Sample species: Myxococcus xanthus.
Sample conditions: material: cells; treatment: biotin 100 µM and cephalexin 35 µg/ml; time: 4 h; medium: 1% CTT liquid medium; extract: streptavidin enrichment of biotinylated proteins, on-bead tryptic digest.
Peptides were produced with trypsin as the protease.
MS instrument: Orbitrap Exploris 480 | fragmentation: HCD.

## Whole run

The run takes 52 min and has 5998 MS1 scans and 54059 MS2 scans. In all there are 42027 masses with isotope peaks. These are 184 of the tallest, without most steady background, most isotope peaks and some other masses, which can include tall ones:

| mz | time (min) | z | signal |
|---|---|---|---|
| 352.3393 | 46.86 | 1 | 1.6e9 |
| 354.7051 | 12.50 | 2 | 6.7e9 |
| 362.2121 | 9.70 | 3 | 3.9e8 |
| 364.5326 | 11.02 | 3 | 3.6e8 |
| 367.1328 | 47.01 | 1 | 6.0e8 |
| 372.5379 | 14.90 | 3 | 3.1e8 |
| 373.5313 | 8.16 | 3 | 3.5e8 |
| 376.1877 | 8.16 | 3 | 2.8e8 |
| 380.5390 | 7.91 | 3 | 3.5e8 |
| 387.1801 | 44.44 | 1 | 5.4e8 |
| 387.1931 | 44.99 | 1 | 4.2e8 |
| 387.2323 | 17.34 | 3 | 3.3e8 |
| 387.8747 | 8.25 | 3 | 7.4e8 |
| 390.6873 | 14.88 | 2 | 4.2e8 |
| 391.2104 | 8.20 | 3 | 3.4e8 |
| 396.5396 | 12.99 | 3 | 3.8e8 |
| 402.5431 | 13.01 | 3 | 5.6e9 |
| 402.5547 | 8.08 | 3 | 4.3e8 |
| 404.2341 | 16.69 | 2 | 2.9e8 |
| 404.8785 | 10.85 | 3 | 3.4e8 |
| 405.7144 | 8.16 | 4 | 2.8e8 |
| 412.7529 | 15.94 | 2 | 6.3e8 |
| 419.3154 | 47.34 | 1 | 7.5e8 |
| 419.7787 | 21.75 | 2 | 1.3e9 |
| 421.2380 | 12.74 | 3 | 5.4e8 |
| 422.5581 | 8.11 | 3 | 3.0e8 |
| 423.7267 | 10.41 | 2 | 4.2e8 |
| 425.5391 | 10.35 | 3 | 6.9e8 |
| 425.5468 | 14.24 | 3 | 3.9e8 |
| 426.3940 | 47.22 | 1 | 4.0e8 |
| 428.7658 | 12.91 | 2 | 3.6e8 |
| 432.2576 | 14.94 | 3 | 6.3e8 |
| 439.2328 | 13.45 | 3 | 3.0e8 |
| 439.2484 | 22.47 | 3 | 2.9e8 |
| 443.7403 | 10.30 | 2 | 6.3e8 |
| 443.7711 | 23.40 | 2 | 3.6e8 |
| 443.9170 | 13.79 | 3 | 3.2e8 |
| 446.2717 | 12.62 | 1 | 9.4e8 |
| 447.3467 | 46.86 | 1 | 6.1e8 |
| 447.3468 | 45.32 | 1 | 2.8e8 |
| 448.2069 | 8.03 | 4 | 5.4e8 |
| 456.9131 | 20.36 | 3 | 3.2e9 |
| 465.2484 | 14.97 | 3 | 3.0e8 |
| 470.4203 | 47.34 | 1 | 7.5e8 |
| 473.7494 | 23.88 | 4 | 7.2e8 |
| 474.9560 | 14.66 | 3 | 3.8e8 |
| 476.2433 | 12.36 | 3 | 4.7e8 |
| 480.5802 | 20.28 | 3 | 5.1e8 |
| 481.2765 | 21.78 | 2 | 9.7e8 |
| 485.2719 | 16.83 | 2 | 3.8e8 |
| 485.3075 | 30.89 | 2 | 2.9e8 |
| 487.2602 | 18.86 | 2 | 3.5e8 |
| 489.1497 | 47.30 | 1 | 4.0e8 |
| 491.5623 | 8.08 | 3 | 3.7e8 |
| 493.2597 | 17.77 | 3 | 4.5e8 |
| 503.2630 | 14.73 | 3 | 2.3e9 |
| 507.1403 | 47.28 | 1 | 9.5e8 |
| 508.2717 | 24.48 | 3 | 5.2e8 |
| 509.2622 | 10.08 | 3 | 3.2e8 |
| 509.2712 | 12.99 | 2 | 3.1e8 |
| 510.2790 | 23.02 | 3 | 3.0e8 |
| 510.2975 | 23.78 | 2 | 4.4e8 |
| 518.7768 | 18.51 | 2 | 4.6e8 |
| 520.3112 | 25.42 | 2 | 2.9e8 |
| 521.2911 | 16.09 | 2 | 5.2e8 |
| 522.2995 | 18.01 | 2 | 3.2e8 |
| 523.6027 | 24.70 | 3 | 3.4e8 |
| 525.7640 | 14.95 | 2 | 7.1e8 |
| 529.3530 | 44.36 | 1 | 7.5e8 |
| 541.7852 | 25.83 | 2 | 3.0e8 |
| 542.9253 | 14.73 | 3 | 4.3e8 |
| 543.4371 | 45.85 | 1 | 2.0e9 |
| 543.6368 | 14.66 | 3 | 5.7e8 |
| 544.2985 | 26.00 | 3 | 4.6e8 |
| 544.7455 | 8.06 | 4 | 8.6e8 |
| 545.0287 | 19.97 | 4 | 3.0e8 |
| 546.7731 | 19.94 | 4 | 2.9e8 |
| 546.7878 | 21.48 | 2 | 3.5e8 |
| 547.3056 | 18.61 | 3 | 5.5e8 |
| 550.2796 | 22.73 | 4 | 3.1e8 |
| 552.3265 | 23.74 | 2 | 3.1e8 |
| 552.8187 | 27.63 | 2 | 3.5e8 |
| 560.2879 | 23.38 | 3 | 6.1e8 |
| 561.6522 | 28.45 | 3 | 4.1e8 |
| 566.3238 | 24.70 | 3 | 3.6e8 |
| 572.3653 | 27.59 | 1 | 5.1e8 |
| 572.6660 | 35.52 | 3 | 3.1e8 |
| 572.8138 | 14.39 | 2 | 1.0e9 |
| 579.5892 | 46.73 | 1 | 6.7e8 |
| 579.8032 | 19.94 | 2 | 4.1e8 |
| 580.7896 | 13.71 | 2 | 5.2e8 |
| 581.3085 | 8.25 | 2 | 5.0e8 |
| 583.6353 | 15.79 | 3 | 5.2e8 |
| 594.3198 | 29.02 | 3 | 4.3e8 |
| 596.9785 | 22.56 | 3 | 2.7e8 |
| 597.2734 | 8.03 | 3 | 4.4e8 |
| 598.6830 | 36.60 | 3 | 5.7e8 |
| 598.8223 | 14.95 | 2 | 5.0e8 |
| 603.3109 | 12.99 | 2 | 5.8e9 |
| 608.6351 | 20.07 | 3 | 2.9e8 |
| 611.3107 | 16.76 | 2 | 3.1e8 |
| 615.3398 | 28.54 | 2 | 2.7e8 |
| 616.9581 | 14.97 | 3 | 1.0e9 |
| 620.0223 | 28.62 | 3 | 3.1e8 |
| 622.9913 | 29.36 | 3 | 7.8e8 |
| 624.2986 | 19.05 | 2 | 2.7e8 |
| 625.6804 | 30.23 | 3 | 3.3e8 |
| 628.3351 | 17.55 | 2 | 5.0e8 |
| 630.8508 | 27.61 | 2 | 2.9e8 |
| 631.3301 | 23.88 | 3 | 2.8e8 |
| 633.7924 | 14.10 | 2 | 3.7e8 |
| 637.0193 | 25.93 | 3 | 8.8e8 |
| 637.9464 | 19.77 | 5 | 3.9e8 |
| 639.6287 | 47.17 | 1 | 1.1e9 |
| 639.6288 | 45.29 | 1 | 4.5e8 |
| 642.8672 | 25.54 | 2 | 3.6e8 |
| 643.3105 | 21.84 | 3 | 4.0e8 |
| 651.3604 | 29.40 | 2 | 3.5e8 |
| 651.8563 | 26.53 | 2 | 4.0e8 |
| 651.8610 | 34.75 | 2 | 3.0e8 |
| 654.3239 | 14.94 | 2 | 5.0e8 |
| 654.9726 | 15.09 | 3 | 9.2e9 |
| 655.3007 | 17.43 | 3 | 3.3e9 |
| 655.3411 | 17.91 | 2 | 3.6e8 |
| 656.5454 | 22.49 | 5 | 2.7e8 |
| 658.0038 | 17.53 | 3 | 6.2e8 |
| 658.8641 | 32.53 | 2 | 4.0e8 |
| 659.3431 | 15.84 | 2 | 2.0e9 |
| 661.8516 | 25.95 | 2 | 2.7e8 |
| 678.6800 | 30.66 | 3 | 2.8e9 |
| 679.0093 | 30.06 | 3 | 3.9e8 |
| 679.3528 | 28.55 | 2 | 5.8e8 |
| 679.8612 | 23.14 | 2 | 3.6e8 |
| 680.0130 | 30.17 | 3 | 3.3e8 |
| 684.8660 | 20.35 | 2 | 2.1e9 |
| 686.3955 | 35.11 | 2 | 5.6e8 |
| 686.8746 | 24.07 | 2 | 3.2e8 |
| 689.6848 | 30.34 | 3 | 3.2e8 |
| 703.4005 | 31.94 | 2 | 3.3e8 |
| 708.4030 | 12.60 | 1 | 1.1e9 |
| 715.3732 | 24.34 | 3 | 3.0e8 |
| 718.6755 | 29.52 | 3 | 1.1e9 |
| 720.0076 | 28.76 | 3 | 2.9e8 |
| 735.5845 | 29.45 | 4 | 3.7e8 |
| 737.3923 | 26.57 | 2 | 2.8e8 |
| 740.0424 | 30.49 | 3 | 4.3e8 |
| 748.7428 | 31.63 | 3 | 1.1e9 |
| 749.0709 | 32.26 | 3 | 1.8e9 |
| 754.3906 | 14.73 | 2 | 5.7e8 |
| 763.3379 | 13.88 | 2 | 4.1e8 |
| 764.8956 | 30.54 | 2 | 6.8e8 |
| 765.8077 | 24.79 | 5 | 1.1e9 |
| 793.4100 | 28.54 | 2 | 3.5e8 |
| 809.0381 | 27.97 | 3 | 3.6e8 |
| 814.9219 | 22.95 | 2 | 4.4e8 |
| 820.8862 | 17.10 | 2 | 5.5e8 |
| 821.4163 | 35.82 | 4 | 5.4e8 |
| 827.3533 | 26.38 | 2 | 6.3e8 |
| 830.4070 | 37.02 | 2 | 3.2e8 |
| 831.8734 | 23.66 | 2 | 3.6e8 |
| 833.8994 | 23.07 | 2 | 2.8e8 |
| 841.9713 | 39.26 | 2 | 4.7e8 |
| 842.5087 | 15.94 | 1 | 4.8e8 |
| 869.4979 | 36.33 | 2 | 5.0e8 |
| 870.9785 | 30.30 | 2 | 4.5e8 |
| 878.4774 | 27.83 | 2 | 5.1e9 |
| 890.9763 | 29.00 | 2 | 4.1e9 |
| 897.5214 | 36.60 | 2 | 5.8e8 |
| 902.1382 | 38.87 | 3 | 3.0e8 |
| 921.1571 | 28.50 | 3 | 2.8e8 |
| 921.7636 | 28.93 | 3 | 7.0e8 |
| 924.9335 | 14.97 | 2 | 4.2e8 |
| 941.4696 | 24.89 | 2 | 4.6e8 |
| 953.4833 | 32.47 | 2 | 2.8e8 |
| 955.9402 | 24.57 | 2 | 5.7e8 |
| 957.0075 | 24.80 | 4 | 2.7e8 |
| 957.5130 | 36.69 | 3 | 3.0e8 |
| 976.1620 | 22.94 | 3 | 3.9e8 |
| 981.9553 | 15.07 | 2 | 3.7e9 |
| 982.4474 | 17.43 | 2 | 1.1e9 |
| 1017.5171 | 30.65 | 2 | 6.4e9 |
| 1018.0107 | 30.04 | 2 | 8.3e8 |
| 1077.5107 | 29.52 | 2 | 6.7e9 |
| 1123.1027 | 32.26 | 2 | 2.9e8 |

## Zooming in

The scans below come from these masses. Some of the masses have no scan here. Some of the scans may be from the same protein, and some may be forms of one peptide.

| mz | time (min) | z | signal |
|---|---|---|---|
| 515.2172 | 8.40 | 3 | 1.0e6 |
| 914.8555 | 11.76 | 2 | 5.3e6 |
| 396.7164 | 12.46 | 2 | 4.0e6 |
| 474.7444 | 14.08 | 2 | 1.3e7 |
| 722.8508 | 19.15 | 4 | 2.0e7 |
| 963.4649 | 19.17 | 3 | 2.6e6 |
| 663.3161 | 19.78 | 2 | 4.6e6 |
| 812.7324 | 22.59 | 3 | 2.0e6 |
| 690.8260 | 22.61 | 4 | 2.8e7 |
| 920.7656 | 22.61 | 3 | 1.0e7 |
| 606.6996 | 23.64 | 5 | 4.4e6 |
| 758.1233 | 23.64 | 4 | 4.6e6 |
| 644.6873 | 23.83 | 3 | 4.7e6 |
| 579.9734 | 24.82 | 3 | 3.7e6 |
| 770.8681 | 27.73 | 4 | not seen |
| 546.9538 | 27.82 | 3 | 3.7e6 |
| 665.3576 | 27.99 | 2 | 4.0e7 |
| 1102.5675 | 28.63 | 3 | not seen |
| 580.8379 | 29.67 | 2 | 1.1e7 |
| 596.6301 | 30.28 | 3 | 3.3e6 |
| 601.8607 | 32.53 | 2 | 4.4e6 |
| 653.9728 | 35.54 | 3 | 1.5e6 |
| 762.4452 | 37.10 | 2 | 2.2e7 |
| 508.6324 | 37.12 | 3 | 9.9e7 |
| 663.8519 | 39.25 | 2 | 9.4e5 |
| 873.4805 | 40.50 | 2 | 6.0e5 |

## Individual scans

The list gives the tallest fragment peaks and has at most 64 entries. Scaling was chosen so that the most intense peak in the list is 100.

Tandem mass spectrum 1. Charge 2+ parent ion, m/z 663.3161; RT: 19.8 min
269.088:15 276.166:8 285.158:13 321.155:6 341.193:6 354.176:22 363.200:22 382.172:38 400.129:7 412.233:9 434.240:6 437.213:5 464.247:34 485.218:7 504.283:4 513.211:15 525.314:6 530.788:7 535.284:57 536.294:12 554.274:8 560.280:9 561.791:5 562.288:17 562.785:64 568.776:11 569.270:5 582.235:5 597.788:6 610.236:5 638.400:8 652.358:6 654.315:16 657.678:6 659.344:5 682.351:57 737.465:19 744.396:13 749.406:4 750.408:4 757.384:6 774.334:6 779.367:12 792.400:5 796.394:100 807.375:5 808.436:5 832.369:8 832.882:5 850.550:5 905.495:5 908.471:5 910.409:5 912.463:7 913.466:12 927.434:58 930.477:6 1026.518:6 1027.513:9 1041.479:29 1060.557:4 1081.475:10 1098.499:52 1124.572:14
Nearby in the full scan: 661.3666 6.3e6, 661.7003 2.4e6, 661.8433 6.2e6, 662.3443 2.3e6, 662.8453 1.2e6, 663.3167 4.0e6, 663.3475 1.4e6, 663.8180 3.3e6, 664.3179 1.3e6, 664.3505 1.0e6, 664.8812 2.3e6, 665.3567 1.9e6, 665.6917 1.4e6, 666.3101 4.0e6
Best candidate: GGLGNMNFATSTR
Conf.: secure
Annotation: y7 at 796.39; y8 at 927.43; y6 at 682.35; y5 at 535.28; y10 at 1098.50; b5-NH3 at 382.17; y4 at 464.25; y9 at 1041.48; y3 at 363.20; p-H2O++ at 654.32; b6-NH3 at 513.21; b4 at 285.16; y7-NH3 at 779.37; y10-NH3 at 1081.48; y2 at 276.17; y11-NH3++ at 597.79; y8-NH3 at 910.41

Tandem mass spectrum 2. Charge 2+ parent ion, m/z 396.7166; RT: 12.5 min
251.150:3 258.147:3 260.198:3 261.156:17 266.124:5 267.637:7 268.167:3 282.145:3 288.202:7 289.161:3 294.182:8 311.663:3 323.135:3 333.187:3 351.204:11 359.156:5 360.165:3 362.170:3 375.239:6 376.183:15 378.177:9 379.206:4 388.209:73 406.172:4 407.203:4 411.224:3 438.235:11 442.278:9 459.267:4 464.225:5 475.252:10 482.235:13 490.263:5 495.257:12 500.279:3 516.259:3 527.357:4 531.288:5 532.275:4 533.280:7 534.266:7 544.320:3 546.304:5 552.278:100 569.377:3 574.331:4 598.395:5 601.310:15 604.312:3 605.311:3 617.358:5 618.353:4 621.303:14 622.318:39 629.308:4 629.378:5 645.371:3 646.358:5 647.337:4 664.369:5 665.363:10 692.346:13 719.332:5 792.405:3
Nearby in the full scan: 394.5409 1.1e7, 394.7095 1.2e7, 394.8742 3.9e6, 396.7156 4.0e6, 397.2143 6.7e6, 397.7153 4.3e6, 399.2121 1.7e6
Best candidate: AVFVDNK
Conf.: secure
Annotation: y5 at 622.32; y2 at 261.16; y3 at 376.18; y4 at 475.25; y3-NH3 at 359.16; b5 at 532.28; y5-H2O at 604.31; y5++ at 311.66; internal FVD at 362.17
Apparently also in the isolation window: GHAPGILK/2 at m/z 396.74, with y2 at 260.20; b3 at 266.12; y5 at 527.36; b6 at 533.28; y6 at 598.40

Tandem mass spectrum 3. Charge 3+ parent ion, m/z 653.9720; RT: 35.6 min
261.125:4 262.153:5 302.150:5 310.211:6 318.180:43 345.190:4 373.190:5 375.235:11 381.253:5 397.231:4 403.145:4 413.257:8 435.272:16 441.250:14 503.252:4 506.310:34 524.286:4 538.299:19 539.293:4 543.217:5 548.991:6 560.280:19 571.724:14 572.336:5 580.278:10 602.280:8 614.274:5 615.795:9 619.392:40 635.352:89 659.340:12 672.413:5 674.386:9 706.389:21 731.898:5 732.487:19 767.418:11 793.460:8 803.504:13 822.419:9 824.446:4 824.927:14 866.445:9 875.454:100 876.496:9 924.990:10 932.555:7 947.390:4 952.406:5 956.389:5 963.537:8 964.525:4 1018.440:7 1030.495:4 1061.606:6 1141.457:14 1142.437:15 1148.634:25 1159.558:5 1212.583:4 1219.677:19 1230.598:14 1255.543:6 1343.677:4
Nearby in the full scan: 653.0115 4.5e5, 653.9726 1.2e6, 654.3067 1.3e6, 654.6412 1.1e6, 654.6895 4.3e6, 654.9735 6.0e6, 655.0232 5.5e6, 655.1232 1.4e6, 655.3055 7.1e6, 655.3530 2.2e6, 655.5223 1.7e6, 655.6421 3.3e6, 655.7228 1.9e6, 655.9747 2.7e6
Best candidate: no reliable match

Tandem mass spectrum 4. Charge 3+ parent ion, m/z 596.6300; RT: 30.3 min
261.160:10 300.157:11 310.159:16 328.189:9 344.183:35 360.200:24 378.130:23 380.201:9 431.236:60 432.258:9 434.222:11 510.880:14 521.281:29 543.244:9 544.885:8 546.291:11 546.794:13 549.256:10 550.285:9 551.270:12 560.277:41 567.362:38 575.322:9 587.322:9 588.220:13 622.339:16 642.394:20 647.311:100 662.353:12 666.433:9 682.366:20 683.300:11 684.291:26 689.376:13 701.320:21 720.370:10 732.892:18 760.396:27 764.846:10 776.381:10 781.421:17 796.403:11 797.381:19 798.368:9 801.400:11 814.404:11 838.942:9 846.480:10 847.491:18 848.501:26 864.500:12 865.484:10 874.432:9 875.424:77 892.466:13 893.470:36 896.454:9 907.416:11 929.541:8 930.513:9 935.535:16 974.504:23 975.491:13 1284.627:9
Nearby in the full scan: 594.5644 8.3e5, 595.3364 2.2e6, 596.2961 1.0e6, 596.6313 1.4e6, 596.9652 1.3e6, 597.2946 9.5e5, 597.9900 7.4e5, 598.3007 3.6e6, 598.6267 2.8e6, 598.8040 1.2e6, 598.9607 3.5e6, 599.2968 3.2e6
Best candidate: DANTGELLVDLSEAGQR
Conf.: secure
Annotation: y6 at 647.31; y8 at 875.42; y4 at 431.24; y5 at 560.28; y7 at 760.40; b7-NH3 at 684.29; y3 at 360.20; y9 at 974.50; b7 at 701.32; b8-NH3 at 797.38; b6 at 588.22; b8 at 814.40; b7-H2O at 683.30; y15++ at 801.40; internal GEL at 300.16; internal LVD at 328.19; y5-NH3 at 543.24

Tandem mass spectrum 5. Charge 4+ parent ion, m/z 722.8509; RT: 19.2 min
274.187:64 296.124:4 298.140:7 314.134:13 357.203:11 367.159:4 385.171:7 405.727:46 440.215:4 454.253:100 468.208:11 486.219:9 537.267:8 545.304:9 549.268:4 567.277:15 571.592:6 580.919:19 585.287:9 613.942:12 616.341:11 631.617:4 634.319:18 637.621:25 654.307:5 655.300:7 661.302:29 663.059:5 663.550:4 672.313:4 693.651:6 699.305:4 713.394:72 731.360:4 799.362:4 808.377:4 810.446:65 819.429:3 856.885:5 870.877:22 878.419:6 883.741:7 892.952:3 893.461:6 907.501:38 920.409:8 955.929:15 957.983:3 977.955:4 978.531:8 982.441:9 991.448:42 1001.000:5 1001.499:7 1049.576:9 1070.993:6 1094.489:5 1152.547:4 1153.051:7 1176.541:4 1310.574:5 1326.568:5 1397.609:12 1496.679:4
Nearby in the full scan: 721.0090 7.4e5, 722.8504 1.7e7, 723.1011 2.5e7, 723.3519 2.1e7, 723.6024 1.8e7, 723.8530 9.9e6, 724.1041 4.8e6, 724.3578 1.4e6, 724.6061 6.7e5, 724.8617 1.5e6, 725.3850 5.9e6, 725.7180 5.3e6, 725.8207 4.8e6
Best candidate: PDTATVSSESEFSGHAHVAAPPPAGVDVR
Conf.: secure
Annotation: y9++ at 454.25; y7 at 713.39; y8 at 810.45; y2 at 274.19; y8++ at 405.73; b20++ at 991.45; y9 at 907.50; b20+++ at 661.30; b19+++ at 637.62; b17++ at 870.88; b17+++ at 580.92; b19++ at 955.93; b6-H2O at 567.28; b3 at 314.13; b18+++ at 613.94; b5-H2O at 468.21; y7++ at 357.20; y6 at 616.34; y5 at 545.30; b5 at 486.22; y11 at 1049.58; b6 at 585.29; b20-H2O++ at 982.44; y10 at 978.53; internal PPAGVD at 537.27; b18++ at 920.41; b4 at 385.17; y20++ isotope at 1001.50; y23++ isotope at 1153.05; b21+++ at 693.65; y20++ at 1001.00; b7-H2O at 654.31; y23++ at 1152.55; b4-H2O at 367.16; b7 at 672.31; b3-H2O at 296.12; internal PAGVD at 440.22; y17++ at 819.43

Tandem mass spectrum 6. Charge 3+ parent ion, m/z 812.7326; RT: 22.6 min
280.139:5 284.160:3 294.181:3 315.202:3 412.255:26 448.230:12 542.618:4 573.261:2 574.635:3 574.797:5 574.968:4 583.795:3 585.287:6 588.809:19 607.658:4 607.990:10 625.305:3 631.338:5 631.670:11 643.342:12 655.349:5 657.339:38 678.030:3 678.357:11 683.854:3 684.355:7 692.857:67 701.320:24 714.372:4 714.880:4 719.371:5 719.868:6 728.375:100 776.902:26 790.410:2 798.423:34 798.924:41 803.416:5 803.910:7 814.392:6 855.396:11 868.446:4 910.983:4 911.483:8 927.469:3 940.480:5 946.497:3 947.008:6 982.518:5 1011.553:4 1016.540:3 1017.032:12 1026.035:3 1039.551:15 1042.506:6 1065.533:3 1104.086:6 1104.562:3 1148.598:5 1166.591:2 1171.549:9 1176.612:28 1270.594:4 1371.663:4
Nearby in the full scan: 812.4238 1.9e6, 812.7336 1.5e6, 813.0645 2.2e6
Best candidate: DRAETQPGPLTVEDLDDTAPPAK
Conf.: secure
Annotation: y4 at 412.26; b6 at 701.32; b8 at 855.40; y11 at 1171.55; y10 at 1042.51; y8 at 814.39; y13 at 1371.66; y17++ at 868.45; b10 at 1065.53; y6-NH3++ at 284.16; y3 at 315.20; b11++ at 583.80; y9 at 927.47; b11 at 1166.59; b5 at 573.26

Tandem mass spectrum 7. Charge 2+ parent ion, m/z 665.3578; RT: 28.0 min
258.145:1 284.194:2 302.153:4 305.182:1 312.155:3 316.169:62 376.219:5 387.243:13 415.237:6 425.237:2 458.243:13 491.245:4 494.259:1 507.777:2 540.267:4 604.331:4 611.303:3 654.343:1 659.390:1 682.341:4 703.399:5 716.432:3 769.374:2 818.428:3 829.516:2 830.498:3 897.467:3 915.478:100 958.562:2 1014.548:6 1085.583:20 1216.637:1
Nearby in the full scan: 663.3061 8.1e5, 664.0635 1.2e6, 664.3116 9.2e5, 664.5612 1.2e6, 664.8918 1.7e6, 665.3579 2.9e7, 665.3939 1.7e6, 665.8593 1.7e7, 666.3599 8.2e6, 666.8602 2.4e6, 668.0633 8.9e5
Best candidate: LMAVPDVLDAASK
Conf.: secure
Annotation: y9 at 915.48; b3 at 316.17; y11 at 1085.58; a4 at 387.24; y9++ at 458.24; y10 at 1014.55; b4 at 415.24; y4 at 376.22; y7 at 703.40; internal PDVLD at 540.27; y5 at 491.25; internal MAV at 302.15; y6 at 604.33; internal VPD at 312.16; y8 at 818.43; internal PDVLDA at 611.30; y9-H2O at 897.47; internal PDVL at 425.24; y10++ at 507.78; y3 at 305.18
Apparently also in the isolation window: LGSLELGSVVGAVK/2 at m/z 664.89, with b3 at 258.15; y8 at 716.43; y9 at 829.52; y10 at 958.56

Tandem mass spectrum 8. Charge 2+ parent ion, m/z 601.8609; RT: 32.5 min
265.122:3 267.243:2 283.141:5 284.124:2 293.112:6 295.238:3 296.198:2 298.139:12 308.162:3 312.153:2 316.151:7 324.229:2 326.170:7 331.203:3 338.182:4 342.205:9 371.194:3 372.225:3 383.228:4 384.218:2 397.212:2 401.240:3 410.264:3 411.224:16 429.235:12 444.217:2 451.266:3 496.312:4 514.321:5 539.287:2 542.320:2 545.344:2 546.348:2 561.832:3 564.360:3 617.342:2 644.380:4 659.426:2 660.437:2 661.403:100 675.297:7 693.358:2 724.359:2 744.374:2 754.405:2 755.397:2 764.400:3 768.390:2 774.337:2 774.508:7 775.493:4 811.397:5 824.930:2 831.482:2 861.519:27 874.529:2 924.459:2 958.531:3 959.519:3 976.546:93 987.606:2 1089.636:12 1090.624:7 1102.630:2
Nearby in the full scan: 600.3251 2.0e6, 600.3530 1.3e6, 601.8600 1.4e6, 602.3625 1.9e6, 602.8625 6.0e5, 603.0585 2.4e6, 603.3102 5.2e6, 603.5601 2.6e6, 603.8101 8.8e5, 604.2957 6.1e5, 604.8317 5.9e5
Best candidate: LLDSLPLLYR
Conf.: secure
Annotation: y5 at 661.40; y8 at 976.55; y7 at 861.52; b4-H2O at 411.22; b4 at 429.24; y9 at 1089.64; internal LDS-H2O at 298.14; b3 at 342.21; internal LDS at 316.15; a5 at 514.32; y2 at 338.18; y5-NH3 at 644.38; y3 at 451.27; a4 at 401.24; y8-H2O at 958.53; y5++ at 331.20; y8-NH3 at 959.52; b5 at 542.32; internal LPL at 324.23

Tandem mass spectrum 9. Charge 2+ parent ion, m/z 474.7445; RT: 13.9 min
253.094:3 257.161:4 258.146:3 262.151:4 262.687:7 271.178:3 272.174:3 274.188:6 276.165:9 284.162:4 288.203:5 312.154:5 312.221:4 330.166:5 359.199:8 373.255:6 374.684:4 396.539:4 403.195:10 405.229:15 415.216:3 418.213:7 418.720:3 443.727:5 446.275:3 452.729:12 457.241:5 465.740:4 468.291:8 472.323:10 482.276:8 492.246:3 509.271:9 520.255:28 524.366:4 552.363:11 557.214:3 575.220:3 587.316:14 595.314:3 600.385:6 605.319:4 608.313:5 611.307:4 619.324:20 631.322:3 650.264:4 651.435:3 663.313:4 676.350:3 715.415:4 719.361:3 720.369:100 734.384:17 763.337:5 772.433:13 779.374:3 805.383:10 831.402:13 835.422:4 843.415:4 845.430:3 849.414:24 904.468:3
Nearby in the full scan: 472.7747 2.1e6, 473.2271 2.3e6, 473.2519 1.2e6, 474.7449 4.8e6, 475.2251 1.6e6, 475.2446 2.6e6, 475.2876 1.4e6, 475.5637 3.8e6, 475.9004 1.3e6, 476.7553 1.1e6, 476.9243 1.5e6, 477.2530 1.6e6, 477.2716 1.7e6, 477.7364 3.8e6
Best candidate: VETVDMVR
Conf.: secure
Annotation: y6 at 720.37; y4 at 520.26; y7 at 849.41; y5 at 619.32; y3 at 405.23; y7-H2O at 831.40; y2 at 274.19; b3-H2O at 312.15; b3 at 330.17; p-H2O++ at 465.74; y2-NH3 at 257.16

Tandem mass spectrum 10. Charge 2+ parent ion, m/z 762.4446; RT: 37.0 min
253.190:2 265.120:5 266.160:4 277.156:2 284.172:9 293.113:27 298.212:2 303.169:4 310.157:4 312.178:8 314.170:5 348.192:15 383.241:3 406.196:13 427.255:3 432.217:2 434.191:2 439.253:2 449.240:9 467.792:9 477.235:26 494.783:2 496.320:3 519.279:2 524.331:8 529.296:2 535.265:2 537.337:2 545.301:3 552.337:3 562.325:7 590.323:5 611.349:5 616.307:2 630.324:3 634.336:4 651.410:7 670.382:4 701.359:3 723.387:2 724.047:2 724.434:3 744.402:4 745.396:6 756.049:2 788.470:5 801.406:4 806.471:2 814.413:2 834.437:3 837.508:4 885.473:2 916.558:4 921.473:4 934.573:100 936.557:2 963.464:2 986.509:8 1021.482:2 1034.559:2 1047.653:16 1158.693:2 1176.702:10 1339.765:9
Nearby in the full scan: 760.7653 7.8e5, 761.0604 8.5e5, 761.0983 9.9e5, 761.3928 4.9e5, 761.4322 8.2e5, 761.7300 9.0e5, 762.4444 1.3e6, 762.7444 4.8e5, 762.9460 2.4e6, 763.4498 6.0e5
Best candidate: ALYELPLLDLVHK
Conf.: secure
Annotation: y8 at 934.57; internal YE at 293.11; b4 at 477.24; y9 at 1047.65; b3 at 348.19; internal LYE at 406.20; y10 at 1176.70; y11 at 1339.77; y2 at 284.17; a4 at 449.24; y8++ at 467.79; y9++ at 524.33; a5 at 562.33; internal PLLDLV at 651.41; b5 at 590.32; internal YE-CO at 265.12; y5 at 611.35; y8-H2O at 916.56; y2-H2O at 266.16; y11++ at 670.38; internal PLLDL at 552.34; y6 at 724.43; y4 at 496.32; y3 at 383.24; internal LYEL at 519.28; y10-H2O at 1158.69; internal LY at 277.16; internal PLLD at 439.25

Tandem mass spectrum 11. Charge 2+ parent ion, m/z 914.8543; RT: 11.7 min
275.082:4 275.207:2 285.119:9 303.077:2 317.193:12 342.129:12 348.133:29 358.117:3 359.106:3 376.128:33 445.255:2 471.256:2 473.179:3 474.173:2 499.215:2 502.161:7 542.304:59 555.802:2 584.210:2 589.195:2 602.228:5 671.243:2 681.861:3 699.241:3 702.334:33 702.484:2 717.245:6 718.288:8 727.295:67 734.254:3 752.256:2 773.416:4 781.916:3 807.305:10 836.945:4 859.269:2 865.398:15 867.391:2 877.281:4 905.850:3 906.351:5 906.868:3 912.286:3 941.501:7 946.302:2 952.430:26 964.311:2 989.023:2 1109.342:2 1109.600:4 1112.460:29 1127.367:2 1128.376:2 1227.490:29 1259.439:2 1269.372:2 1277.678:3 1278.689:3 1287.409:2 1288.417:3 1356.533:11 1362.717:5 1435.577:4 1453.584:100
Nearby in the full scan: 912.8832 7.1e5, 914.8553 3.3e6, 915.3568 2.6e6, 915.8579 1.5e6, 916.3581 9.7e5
Best candidate: TGGC[Carbamidomethyl]PEDC[Carbamidomethyl]SYC[Carbamidomethyl]PQAAR
Conf.: secure
Annotation: y12 at 1453.58; y12++ at 727.30; y5 at 542.30; b4 at 376.13; y6 at 702.33; y10 at 1227.49; a4 at 348.13; y9 at 1112.46; y8 at 952.43; y7 at 865.40; y3 at 317.19; internal PED at 342.13; y11 at 1356.53; y13++ at 807.31; y12-H2O++ at 718.29; internal C[Carbamidomethyl]PED at 502.16; b7 at 717.25; p-NH3++ at 906.35; b6 at 602.23; y12-H2O at 1435.58; internal GGC[Carbamidomethyl] at 275.08; b8 at 877.28; b5 at 473.18; b4-H2O at 358.12; b7-H2O at 699.24; p-H2O++ at 905.85; b11 isotope at 1288.42; b9 at 964.31; b11 at 1287.41; b10 isotope at 1128.38; b6-H2O at 584.21; b8-H2O at 859.27; b10 at 1127.37; y4 at 445.26; internal PEDC[Carbamidomethyl]SY at 752.26; b9-H2O at 946.30; internal PEDC[Carbamidomethyl]S at 589.20

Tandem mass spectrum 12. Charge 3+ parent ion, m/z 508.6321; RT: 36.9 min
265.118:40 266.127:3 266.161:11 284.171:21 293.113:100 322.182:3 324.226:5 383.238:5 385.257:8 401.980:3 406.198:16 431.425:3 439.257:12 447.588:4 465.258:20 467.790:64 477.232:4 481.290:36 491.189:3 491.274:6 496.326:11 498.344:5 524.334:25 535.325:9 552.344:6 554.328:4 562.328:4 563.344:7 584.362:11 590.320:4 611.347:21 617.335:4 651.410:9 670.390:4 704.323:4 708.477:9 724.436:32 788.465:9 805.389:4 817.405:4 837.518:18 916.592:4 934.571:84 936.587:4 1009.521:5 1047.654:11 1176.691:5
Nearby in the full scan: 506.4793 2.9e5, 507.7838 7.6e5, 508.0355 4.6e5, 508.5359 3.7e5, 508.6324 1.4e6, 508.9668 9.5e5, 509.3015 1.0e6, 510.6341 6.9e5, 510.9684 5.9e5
The same neutral mass as scan 10, in a different charge state and at about the same time. Shared peaks include that scan's y5, y6, y8, y8++, y9, y9++, y10 and y11++.
Best candidate: ALYELPLLDLVHK
Conf.: secure
Annotation: internal YE at 293.11; y8 at 934.57; y8++ at 467.79; internal YE-CO at 265.12; y6 at 724.44; y9++ at 524.33; y2 at 284.17; y5 at 611.35; y7 at 837.52; internal LYE at 406.20; internal PLLD at 439.26; y2-H2O at 266.16; y9 at 1047.65; y4 at 496.33; internal PLLDLV at 651.41; y3 at 383.24; y10 at 1176.69; internal LPL at 324.23; b4 at 477.23; b5 at 590.32; y11++ at 670.39

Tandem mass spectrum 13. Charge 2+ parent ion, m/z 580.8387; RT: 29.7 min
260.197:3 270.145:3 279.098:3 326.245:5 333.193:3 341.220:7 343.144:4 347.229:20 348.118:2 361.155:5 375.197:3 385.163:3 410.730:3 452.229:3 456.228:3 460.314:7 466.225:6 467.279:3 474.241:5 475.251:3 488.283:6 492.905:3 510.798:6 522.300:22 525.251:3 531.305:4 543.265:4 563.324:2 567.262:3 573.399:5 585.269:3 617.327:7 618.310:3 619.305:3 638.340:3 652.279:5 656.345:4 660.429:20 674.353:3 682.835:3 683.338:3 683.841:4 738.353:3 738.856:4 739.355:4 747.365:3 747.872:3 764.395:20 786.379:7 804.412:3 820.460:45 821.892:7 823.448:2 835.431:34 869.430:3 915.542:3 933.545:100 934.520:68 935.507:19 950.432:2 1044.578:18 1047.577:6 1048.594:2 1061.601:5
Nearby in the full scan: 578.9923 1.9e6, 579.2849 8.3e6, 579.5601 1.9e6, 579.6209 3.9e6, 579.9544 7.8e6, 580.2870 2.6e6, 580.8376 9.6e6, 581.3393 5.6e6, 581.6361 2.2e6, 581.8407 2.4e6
Best candidate: VQLC[Carbamidomethyl]SLLSIK
Conf.: secure
Annotation: y8 at 933.55; y7 at 820.46; y9-H2O++ at 522.30; y3 at 347.23; y6 at 660.43; y9-NH3 at 1044.58; b3 at 341.22; y4 at 460.31; y5 at 573.40; internal LC[Carbamidomethyl]S at 361.16; internal LC[Carbamidomethyl]SL at 474.24; y9 at 1061.60; internal LC[Carbamidomethyl]S-H2O at 343.14; y9++ at 531.31; y8++ at 467.28; y2 at 260.20; y7++ at 410.73; y8-H2O at 915.54

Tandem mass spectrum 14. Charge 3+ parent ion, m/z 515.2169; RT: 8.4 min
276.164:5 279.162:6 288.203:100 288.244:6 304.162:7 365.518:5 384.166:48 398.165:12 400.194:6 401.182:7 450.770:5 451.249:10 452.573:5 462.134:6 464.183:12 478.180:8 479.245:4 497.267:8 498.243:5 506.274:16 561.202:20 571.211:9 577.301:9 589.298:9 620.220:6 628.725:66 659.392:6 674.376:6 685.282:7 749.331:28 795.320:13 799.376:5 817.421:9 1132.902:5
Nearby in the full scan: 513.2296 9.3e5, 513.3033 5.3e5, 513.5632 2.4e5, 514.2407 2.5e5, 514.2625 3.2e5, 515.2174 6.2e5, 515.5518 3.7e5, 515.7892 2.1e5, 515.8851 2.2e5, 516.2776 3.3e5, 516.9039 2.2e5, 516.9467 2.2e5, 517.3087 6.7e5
Best candidate: RDEC[Carbamidomethyl]PHC[Carbamidomethyl]GEDIR
Conf.: secure
Annotation: y2 at 288.20; b10++ at 628.73; y6 at 749.33; b4 at 561.20; b6 at 795.32; b6++ at 398.17; y5 at 589.30; b9++ at 571.21; b7++ at 478.18; b3 at 401.18; b10-NH3++ at 620.22

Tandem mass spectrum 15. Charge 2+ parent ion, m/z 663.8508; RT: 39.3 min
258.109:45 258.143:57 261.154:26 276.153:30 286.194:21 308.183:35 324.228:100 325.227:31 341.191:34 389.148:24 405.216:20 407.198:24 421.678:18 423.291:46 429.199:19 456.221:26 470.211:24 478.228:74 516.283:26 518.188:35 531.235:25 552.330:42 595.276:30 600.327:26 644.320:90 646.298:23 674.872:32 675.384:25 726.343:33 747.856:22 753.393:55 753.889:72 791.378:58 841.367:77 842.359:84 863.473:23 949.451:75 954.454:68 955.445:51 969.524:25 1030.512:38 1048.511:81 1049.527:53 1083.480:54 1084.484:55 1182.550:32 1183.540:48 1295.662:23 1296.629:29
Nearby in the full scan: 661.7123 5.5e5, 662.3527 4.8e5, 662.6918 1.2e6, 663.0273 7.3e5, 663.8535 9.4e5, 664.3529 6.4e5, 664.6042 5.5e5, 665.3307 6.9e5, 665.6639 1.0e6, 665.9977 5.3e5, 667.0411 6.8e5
Best candidate: unassigned

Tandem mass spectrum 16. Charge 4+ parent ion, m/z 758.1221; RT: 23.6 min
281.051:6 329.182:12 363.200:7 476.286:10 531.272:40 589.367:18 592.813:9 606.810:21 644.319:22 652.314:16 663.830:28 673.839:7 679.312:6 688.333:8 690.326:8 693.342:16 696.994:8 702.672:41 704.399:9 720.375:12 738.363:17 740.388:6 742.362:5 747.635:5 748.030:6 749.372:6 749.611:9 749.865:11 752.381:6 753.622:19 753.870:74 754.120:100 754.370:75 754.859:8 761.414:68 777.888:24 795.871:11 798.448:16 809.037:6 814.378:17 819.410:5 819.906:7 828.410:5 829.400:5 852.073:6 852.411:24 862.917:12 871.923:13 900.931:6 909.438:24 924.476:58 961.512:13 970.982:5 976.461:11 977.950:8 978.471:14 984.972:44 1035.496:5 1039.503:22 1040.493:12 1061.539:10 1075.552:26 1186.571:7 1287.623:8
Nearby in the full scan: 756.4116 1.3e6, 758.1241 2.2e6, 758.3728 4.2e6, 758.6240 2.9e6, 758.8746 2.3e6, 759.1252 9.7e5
Best candidate: LREAGLSAYNHNLDTSPEHYGDIISTR
Conf.: secure
Annotation: p-NH3++++ isotope at 754.12; p-NH3++++ 2nd isotope at 754.37; p-NH3++++ at 753.87; y7 at 761.41; y8 at 924.48; b18++ at 984.97; b19+++ at 702.67; y9++ at 531.27; b12++ at 663.83; b10 at 1075.55; y16++ at 909.44; b14++ at 777.89; y15++ at 852.41; y11++ at 644.32; b11++ at 606.81; p-H2O++++ at 753.62; y5 at 589.37; b22+++ at 814.38; y13++ at 738.36; b8 at 798.45; y17+++ at 652.31; b9 at 961.51; b16++ at 871.92; b13++ at 720.38; b16-H2O++ at 862.92; internal AGLS at 329.18; b18-NH3++ at 976.46; y14++ at 795.87; y9 at 1061.54; y4 at 476.29; y6 at 704.40; y18+++ at 690.33; y11 at 1287.62; b15-NH3++ at 819.91; y3 at 363.20; y16-NH3++ at 900.93; b23+++ at 852.07; b15++ at 828.41; b15-H2O++ at 819.41

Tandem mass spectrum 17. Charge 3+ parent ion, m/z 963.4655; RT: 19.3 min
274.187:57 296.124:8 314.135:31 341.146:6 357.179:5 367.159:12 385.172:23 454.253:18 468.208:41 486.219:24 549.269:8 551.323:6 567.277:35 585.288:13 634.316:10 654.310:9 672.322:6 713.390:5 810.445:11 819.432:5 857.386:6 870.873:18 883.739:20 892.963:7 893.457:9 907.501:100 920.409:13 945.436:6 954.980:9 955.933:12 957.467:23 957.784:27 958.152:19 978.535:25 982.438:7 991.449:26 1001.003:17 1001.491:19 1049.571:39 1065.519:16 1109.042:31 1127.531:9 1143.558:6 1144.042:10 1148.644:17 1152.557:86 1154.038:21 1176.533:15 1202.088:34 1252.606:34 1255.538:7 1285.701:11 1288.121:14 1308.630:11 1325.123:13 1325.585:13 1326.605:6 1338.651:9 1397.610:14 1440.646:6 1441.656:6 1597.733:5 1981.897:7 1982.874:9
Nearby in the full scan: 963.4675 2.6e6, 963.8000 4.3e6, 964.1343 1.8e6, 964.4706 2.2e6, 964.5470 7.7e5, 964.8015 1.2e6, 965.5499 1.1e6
Same neutral mass as scan 5, in a different charge state and at about the same time. Shared peaks include scan 5's y8, y9, y9++, y10, y11, y17++, y20++ and y23++.
Best candidate: PDTATVSSESEFSGHAHVAAPPPAGVDVR
Conf.: secure
Annotation: y9 at 907.50; y23++ at 1152.56; y2 at 274.19; b5-H2O at 468.21; y11 at 1049.57; b6-H2O at 567.28; y25++ at 1252.61; y24++ at 1202.09; y22++ at 1109.04; b3 at 314.14; p-NH3+++ at 957.78; b20++ at 991.45; y10 at 978.54; b5 at 486.22; b4 at 385.17; y9++ at 454.25; b17++ at 870.87; y12 at 1148.64; y20++ at 1001.00; y21++ at 1065.52; y26++ at 1288.12; b6 at 585.29; b18++ at 920.41; b19++ at 955.93; b4-H2O at 367.16; y8 at 810.45; y13 at 1285.70; y23-NH3++ at 1144.04; y18++ isotope at 893.46; b7-H2O at 654.31; y27++ at 1338.65; b3-H2O at 296.12; b20-H2O++ at 982.44; b20 at 1981.90; y18++ at 892.96; y23-H2O++ at 1143.56; b7 at 672.32; y7 at 713.39; y17++ at 819.43; a4 at 357.18

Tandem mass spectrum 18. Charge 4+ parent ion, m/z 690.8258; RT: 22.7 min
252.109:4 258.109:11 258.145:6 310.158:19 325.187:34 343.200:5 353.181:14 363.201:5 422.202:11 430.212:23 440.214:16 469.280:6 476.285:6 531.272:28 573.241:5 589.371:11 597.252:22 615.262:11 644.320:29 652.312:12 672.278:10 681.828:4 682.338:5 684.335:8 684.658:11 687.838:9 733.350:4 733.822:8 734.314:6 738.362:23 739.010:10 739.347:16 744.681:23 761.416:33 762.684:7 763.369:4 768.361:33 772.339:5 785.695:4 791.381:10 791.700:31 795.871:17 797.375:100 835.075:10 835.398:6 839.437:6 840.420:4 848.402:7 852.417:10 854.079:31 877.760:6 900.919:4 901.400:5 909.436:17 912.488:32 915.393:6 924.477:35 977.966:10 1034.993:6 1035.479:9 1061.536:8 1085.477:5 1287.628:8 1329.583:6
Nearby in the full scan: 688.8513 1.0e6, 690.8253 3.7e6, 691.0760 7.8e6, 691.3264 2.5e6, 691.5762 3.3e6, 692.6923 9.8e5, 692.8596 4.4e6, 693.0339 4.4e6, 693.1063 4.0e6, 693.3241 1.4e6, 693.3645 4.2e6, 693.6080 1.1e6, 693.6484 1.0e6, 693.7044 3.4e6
Relative to scan 16, the neutral mass is about 269.19 Da lighter. The peaks in common include that scan's y9++, y11, y11++, y13++, y14++, y15++, y16++ and y17+++.
Best candidate: EAGLSAYNHNLDTSPEHYGDIISTR
Conf.: secure
Annotation: y21+++ at 797.38; y8 at 924.48; y20+++ at 768.36; y7 at 761.42; y23+++ at 854.08; y11++ at 644.32; y9++ at 531.27; y13++ at 738.36; y19+++ at 744.68; y14++ at 795.87; y16++ at 909.44; b5-H2O at 440.21; b4-H2O at 353.18; y17+++ at 652.31; y5 at 589.37; b3 at 258.11; y15++ at 852.42; y17++ at 977.97; y22+++ at 835.08; y12++ at 687.84; y9 at 1061.54; y11 at 1287.63; internal GLS at 258.15; y18++ at 1034.99; y4 at 476.29; y24+++ at 877.76; y3 at 363.20; internal NH at 252.11; y16-NH3++ at 900.92

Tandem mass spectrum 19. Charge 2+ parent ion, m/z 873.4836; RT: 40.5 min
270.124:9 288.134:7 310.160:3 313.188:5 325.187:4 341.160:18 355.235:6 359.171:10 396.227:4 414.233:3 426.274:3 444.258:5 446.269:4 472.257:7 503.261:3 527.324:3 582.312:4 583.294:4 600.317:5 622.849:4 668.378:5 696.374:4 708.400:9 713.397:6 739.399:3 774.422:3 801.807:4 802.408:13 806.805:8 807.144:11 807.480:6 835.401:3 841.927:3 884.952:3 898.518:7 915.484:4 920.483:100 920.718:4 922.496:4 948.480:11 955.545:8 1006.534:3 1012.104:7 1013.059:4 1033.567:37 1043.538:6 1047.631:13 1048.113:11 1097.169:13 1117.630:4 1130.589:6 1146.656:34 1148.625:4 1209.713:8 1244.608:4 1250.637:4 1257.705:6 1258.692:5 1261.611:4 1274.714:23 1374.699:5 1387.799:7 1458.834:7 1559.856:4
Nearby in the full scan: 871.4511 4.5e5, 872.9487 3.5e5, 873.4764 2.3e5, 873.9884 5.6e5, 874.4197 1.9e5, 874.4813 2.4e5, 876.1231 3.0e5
Best candidate: WTALQLLPDYVLTGR
Conf.: secure
Annotation: y8 at 920.48; y9 at 1033.57; y10 at 1146.66; y11 at 1274.71; b3-H2O at 341.16; b3 at 359.17; y6 at 708.40; b2-H2O at 270.12; y13 at 1458.83; b4 at 472.26; y12 at 1387.80; b2 at 288.13; y11-NH3 at 1257.71; b6 at 713.40; internal LQL at 355.24; a4 at 444.26; internal ALQ at 313.19; b5 at 600.32; b6-NH3 at 696.37; y14 at 1559.86; b5-NH3 at 583.29; y4 at 446.27; b5-H2O at 582.31; internal ALQL at 426.27; y5-H2O at 527.32; internal TALQ at 414.23

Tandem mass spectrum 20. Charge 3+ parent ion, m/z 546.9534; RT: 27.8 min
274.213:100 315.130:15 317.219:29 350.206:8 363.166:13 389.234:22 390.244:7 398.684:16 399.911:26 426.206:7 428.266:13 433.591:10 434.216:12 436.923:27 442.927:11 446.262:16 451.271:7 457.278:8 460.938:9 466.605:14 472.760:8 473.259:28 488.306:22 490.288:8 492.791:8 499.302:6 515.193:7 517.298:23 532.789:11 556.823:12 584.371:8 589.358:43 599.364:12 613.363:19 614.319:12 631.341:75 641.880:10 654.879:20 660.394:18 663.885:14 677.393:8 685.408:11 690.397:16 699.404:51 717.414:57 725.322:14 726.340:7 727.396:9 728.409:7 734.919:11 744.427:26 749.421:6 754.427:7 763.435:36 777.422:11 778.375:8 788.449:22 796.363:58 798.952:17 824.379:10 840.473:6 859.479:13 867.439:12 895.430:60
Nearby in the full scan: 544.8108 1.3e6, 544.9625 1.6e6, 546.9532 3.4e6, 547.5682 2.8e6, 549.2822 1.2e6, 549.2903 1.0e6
Best candidate: APLHDFDVLNAELGK
Conf.: probable
Annotation: y6 at 631.34; b8 at 895.43; b7 at 796.36; y3 at 317.22; y7 at 744.43; y5 at 517.30; b7++ at 398.68; y4 at 446.26; internal NAE at 315.13; internal PLHDFD at 725.32; a8 at 867.44; y6-NH3 at 614.32; y7-NH3 at 727.40; internal HDFD at 515.19

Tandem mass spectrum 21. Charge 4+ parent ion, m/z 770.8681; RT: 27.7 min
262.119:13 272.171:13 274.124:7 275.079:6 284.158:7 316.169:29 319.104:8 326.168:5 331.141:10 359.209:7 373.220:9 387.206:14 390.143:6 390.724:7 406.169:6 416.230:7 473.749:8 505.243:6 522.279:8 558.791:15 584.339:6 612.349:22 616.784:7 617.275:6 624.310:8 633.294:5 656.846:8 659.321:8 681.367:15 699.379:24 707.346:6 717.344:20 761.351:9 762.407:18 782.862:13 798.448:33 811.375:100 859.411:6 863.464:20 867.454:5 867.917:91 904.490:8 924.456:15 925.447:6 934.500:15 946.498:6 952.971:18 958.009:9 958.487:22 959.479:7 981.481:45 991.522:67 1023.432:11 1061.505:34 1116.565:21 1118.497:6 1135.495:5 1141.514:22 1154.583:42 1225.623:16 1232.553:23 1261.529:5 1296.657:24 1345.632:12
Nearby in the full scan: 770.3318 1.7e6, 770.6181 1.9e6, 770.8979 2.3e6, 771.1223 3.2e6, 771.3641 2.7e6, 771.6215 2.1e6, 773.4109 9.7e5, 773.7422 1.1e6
Best candidate: VRDAGISVC[Carbamidomethyl]C[Carbamidomethyl]GGIIGMGESVDDRC[Carbamidomethyl]NLLR via the M+1 peak
Conf.: secure
Annotation: y14++ at 811.38; y15++ at 867.92; y18++ at 981.48; y8 at 1061.51; b8 at 798.45; y7+++ at 316.17; b7 at 699.38; b12 at 1232.55; b6 at 612.35; y20++ at 1141.51; b9 at 958.49; y12++ at 717.34; y17++ at 952.97; b7-H2O at 681.37; y16++ at 924.46; y13++ at 782.86; b13 at 1345.63; y20+++ at 761.35; y10++ at 624.31; y7++ at 473.75; b12++ at 616.78; y6++ at 416.23; b8-H2O++ at 390.72; y7 at 946.50; b10 at 1118.50; y15-NH3++ at 859.41; internal C[Carbamidomethyl]N at 275.08

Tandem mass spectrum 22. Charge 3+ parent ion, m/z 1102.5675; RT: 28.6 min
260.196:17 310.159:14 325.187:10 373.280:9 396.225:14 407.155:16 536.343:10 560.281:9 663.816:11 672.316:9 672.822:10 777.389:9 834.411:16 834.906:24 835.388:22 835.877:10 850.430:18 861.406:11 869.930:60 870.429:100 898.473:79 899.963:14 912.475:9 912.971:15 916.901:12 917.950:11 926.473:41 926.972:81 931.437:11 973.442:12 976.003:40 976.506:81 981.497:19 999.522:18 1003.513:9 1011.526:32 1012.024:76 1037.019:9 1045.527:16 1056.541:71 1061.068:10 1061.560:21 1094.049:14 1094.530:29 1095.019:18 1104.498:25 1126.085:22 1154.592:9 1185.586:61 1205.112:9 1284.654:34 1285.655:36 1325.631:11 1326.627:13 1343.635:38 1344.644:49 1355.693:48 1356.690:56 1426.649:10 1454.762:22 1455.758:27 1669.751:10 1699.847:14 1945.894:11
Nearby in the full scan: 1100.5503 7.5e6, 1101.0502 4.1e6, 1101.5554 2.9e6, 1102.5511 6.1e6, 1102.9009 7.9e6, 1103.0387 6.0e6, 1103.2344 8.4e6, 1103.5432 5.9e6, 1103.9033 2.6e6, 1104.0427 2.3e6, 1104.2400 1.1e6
Best candidate: TLANQEHHPESVPINALVAVEGTPLQEQQR
Conf.: probable
Annotation: b16++ isotope at 870.43; b17++ isotope at 926.97; b18++ isotope at 976.51; y7 at 898.47; b19++ isotope at 1012.02; y9 at 1056.54; y10 at 1185.59; b16++ at 869.93; y12 isotope at 1356.69; b12 isotope at 1344.64; y12 at 1355.69; b17++ at 926.47; b18++ at 976.00; b12 at 1343.64; y11 isotope at 1285.66; y11 at 1284.65; b19++ at 1011.53; y13 isotope at 1455.76; b15++ isotope at 834.91; y13 at 1454.76; b20++ isotope at 1061.56; y8 at 999.52; b15++ at 834.41; internal PINA at 396.23; b12-H2O isotope at 1326.63; b8 at 931.44; b17-NH3++ at 917.95; b12-H2O at 1325.63; b20++ at 1061.07; b12++ isotope at 672.82; internal PIN at 325.19; b14++ at 777.39; b12++ at 672.32; y4 at 560.28

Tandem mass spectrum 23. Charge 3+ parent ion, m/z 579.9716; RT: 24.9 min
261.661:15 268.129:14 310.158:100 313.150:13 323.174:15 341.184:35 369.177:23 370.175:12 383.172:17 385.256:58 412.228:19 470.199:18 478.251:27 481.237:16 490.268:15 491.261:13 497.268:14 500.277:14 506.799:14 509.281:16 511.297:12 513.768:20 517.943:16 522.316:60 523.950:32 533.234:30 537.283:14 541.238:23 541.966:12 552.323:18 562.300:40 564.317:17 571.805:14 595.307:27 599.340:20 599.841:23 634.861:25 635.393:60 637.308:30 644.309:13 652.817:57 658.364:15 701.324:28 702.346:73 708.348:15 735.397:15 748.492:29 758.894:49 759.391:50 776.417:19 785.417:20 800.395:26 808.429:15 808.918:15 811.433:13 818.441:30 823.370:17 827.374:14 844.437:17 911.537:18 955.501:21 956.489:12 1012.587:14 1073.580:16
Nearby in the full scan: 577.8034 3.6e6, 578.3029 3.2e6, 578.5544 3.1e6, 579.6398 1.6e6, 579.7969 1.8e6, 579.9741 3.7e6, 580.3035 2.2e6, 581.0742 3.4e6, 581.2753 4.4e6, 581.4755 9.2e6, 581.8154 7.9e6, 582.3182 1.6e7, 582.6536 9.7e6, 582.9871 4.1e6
Best candidate: DK[Biotin]AGQTYILHPLR
Conf.: probable
Annotation: y5 at 635.39; y4 at 522.32; y3 at 385.26; y6 at 748.49; y11++ at 634.86; b3 at 541.24; y10++ isotope at 599.84; y10++ at 599.34; b2 at 470.20; y7 at 911.54; y4++ at 261.66; y8 at 1012.59; b6 at 827.37; y8++ at 506.80

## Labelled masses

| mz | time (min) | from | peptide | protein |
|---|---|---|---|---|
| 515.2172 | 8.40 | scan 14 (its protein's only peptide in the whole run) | RDEC[Carbamidomethyl]PHC[Carbamidomethyl]GEDIR | Uncharacterized protein (Q1D843) (rests on one peptide) |
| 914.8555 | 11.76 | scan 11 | TGGC[Carbamidomethyl]PEDC[Carbamidomethyl]SYC[Carbamidomethyl]PQAAR | bioB |
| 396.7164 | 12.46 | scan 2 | AVFVDNK | bioB |
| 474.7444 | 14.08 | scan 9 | VETVDMVR | bioB |
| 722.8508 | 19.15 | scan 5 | PDTATVSSESEFSGHAHVAAPPPAGVDVR | bioB |
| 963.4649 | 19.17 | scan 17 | PDTATVSSESEFSGHAHVAAPPPAGVDVR | bioB |
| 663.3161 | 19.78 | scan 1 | GGLGNMNFATSTR | obg |
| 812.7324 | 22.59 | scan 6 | DRAETQPGPLTVEDLDDTAPPAK | Uncharacterized protein (Q1D9V9) |
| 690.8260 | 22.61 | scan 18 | EAGLSAYNHNLDTSPEHYGDIISTR | bioB |
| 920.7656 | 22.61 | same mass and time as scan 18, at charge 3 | EAGLSAYNHNLDTSPEHYGDIISTR | bioB |
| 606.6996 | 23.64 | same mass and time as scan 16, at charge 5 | LREAGLSAYNHNLDTSPEHYGDIISTR | bioB |
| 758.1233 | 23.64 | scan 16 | LREAGLSAYNHNLDTSPEHYGDIISTR | bioB |
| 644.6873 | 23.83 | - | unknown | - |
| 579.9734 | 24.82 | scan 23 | DK[Biotin]AGQTYILHPLR | GTP pyrophosphokinase (Q1DCK2) |
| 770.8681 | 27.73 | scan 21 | VRDAGISVC[Carbamidomethyl]C[Carbamidomethyl]GGIIGMGESVDDRC[Carbamidomethyl]NLLR via the M+1 peak | bioB |
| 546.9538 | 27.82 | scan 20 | APLHDFDVLNAELGK | obg |
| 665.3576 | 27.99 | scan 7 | LMAVPDVLDAASK | bioB |
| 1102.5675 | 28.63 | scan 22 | TLANQEHHPESVPINALVAVEGTPLQEQQR | bioB |
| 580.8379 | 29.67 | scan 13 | VQLC[Carbamidomethyl]SLLSIK | bioB |
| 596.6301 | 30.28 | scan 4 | DANTGELLVDLSEAGQR | obg |
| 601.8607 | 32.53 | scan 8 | LLDSLPLLYR | Uncharacterized protein (Q1D9V9) |
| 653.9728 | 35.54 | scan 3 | unknown | - |
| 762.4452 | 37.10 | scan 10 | ALYELPLLDLVHK | bioB |
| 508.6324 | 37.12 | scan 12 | ALYELPLLDLVHK | bioB |
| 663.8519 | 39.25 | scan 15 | unknown | - |
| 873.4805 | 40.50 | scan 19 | WTALQLLPDYVLTGR | Uncharacterized protein (Q1D9V9) |

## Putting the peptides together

- Scans 1, 4 and 20: 3 peptides of GTPase Obg (obg, Q1DC95). These scans cover residues 98-114, 123-135 and 255-269 of its 485 residues.
- Scans 2, 5, 7, 9, 10, 11, 12, 13, 16, 17, 18, 21 and 22: 11 peptides of Biotin synthase (bioB, Q1DCV9). These scans cover residues 2-30, 40-52, 59-91, 101-113, 169-195 and 207-272 of its 346 residues.
- Scans 6, 8 and 19: 3 peptides of Uncharacterized protein (MXAN_2344, Q1D9V9). These scans cover residues 4-13 and 186-223 of its 364 residues.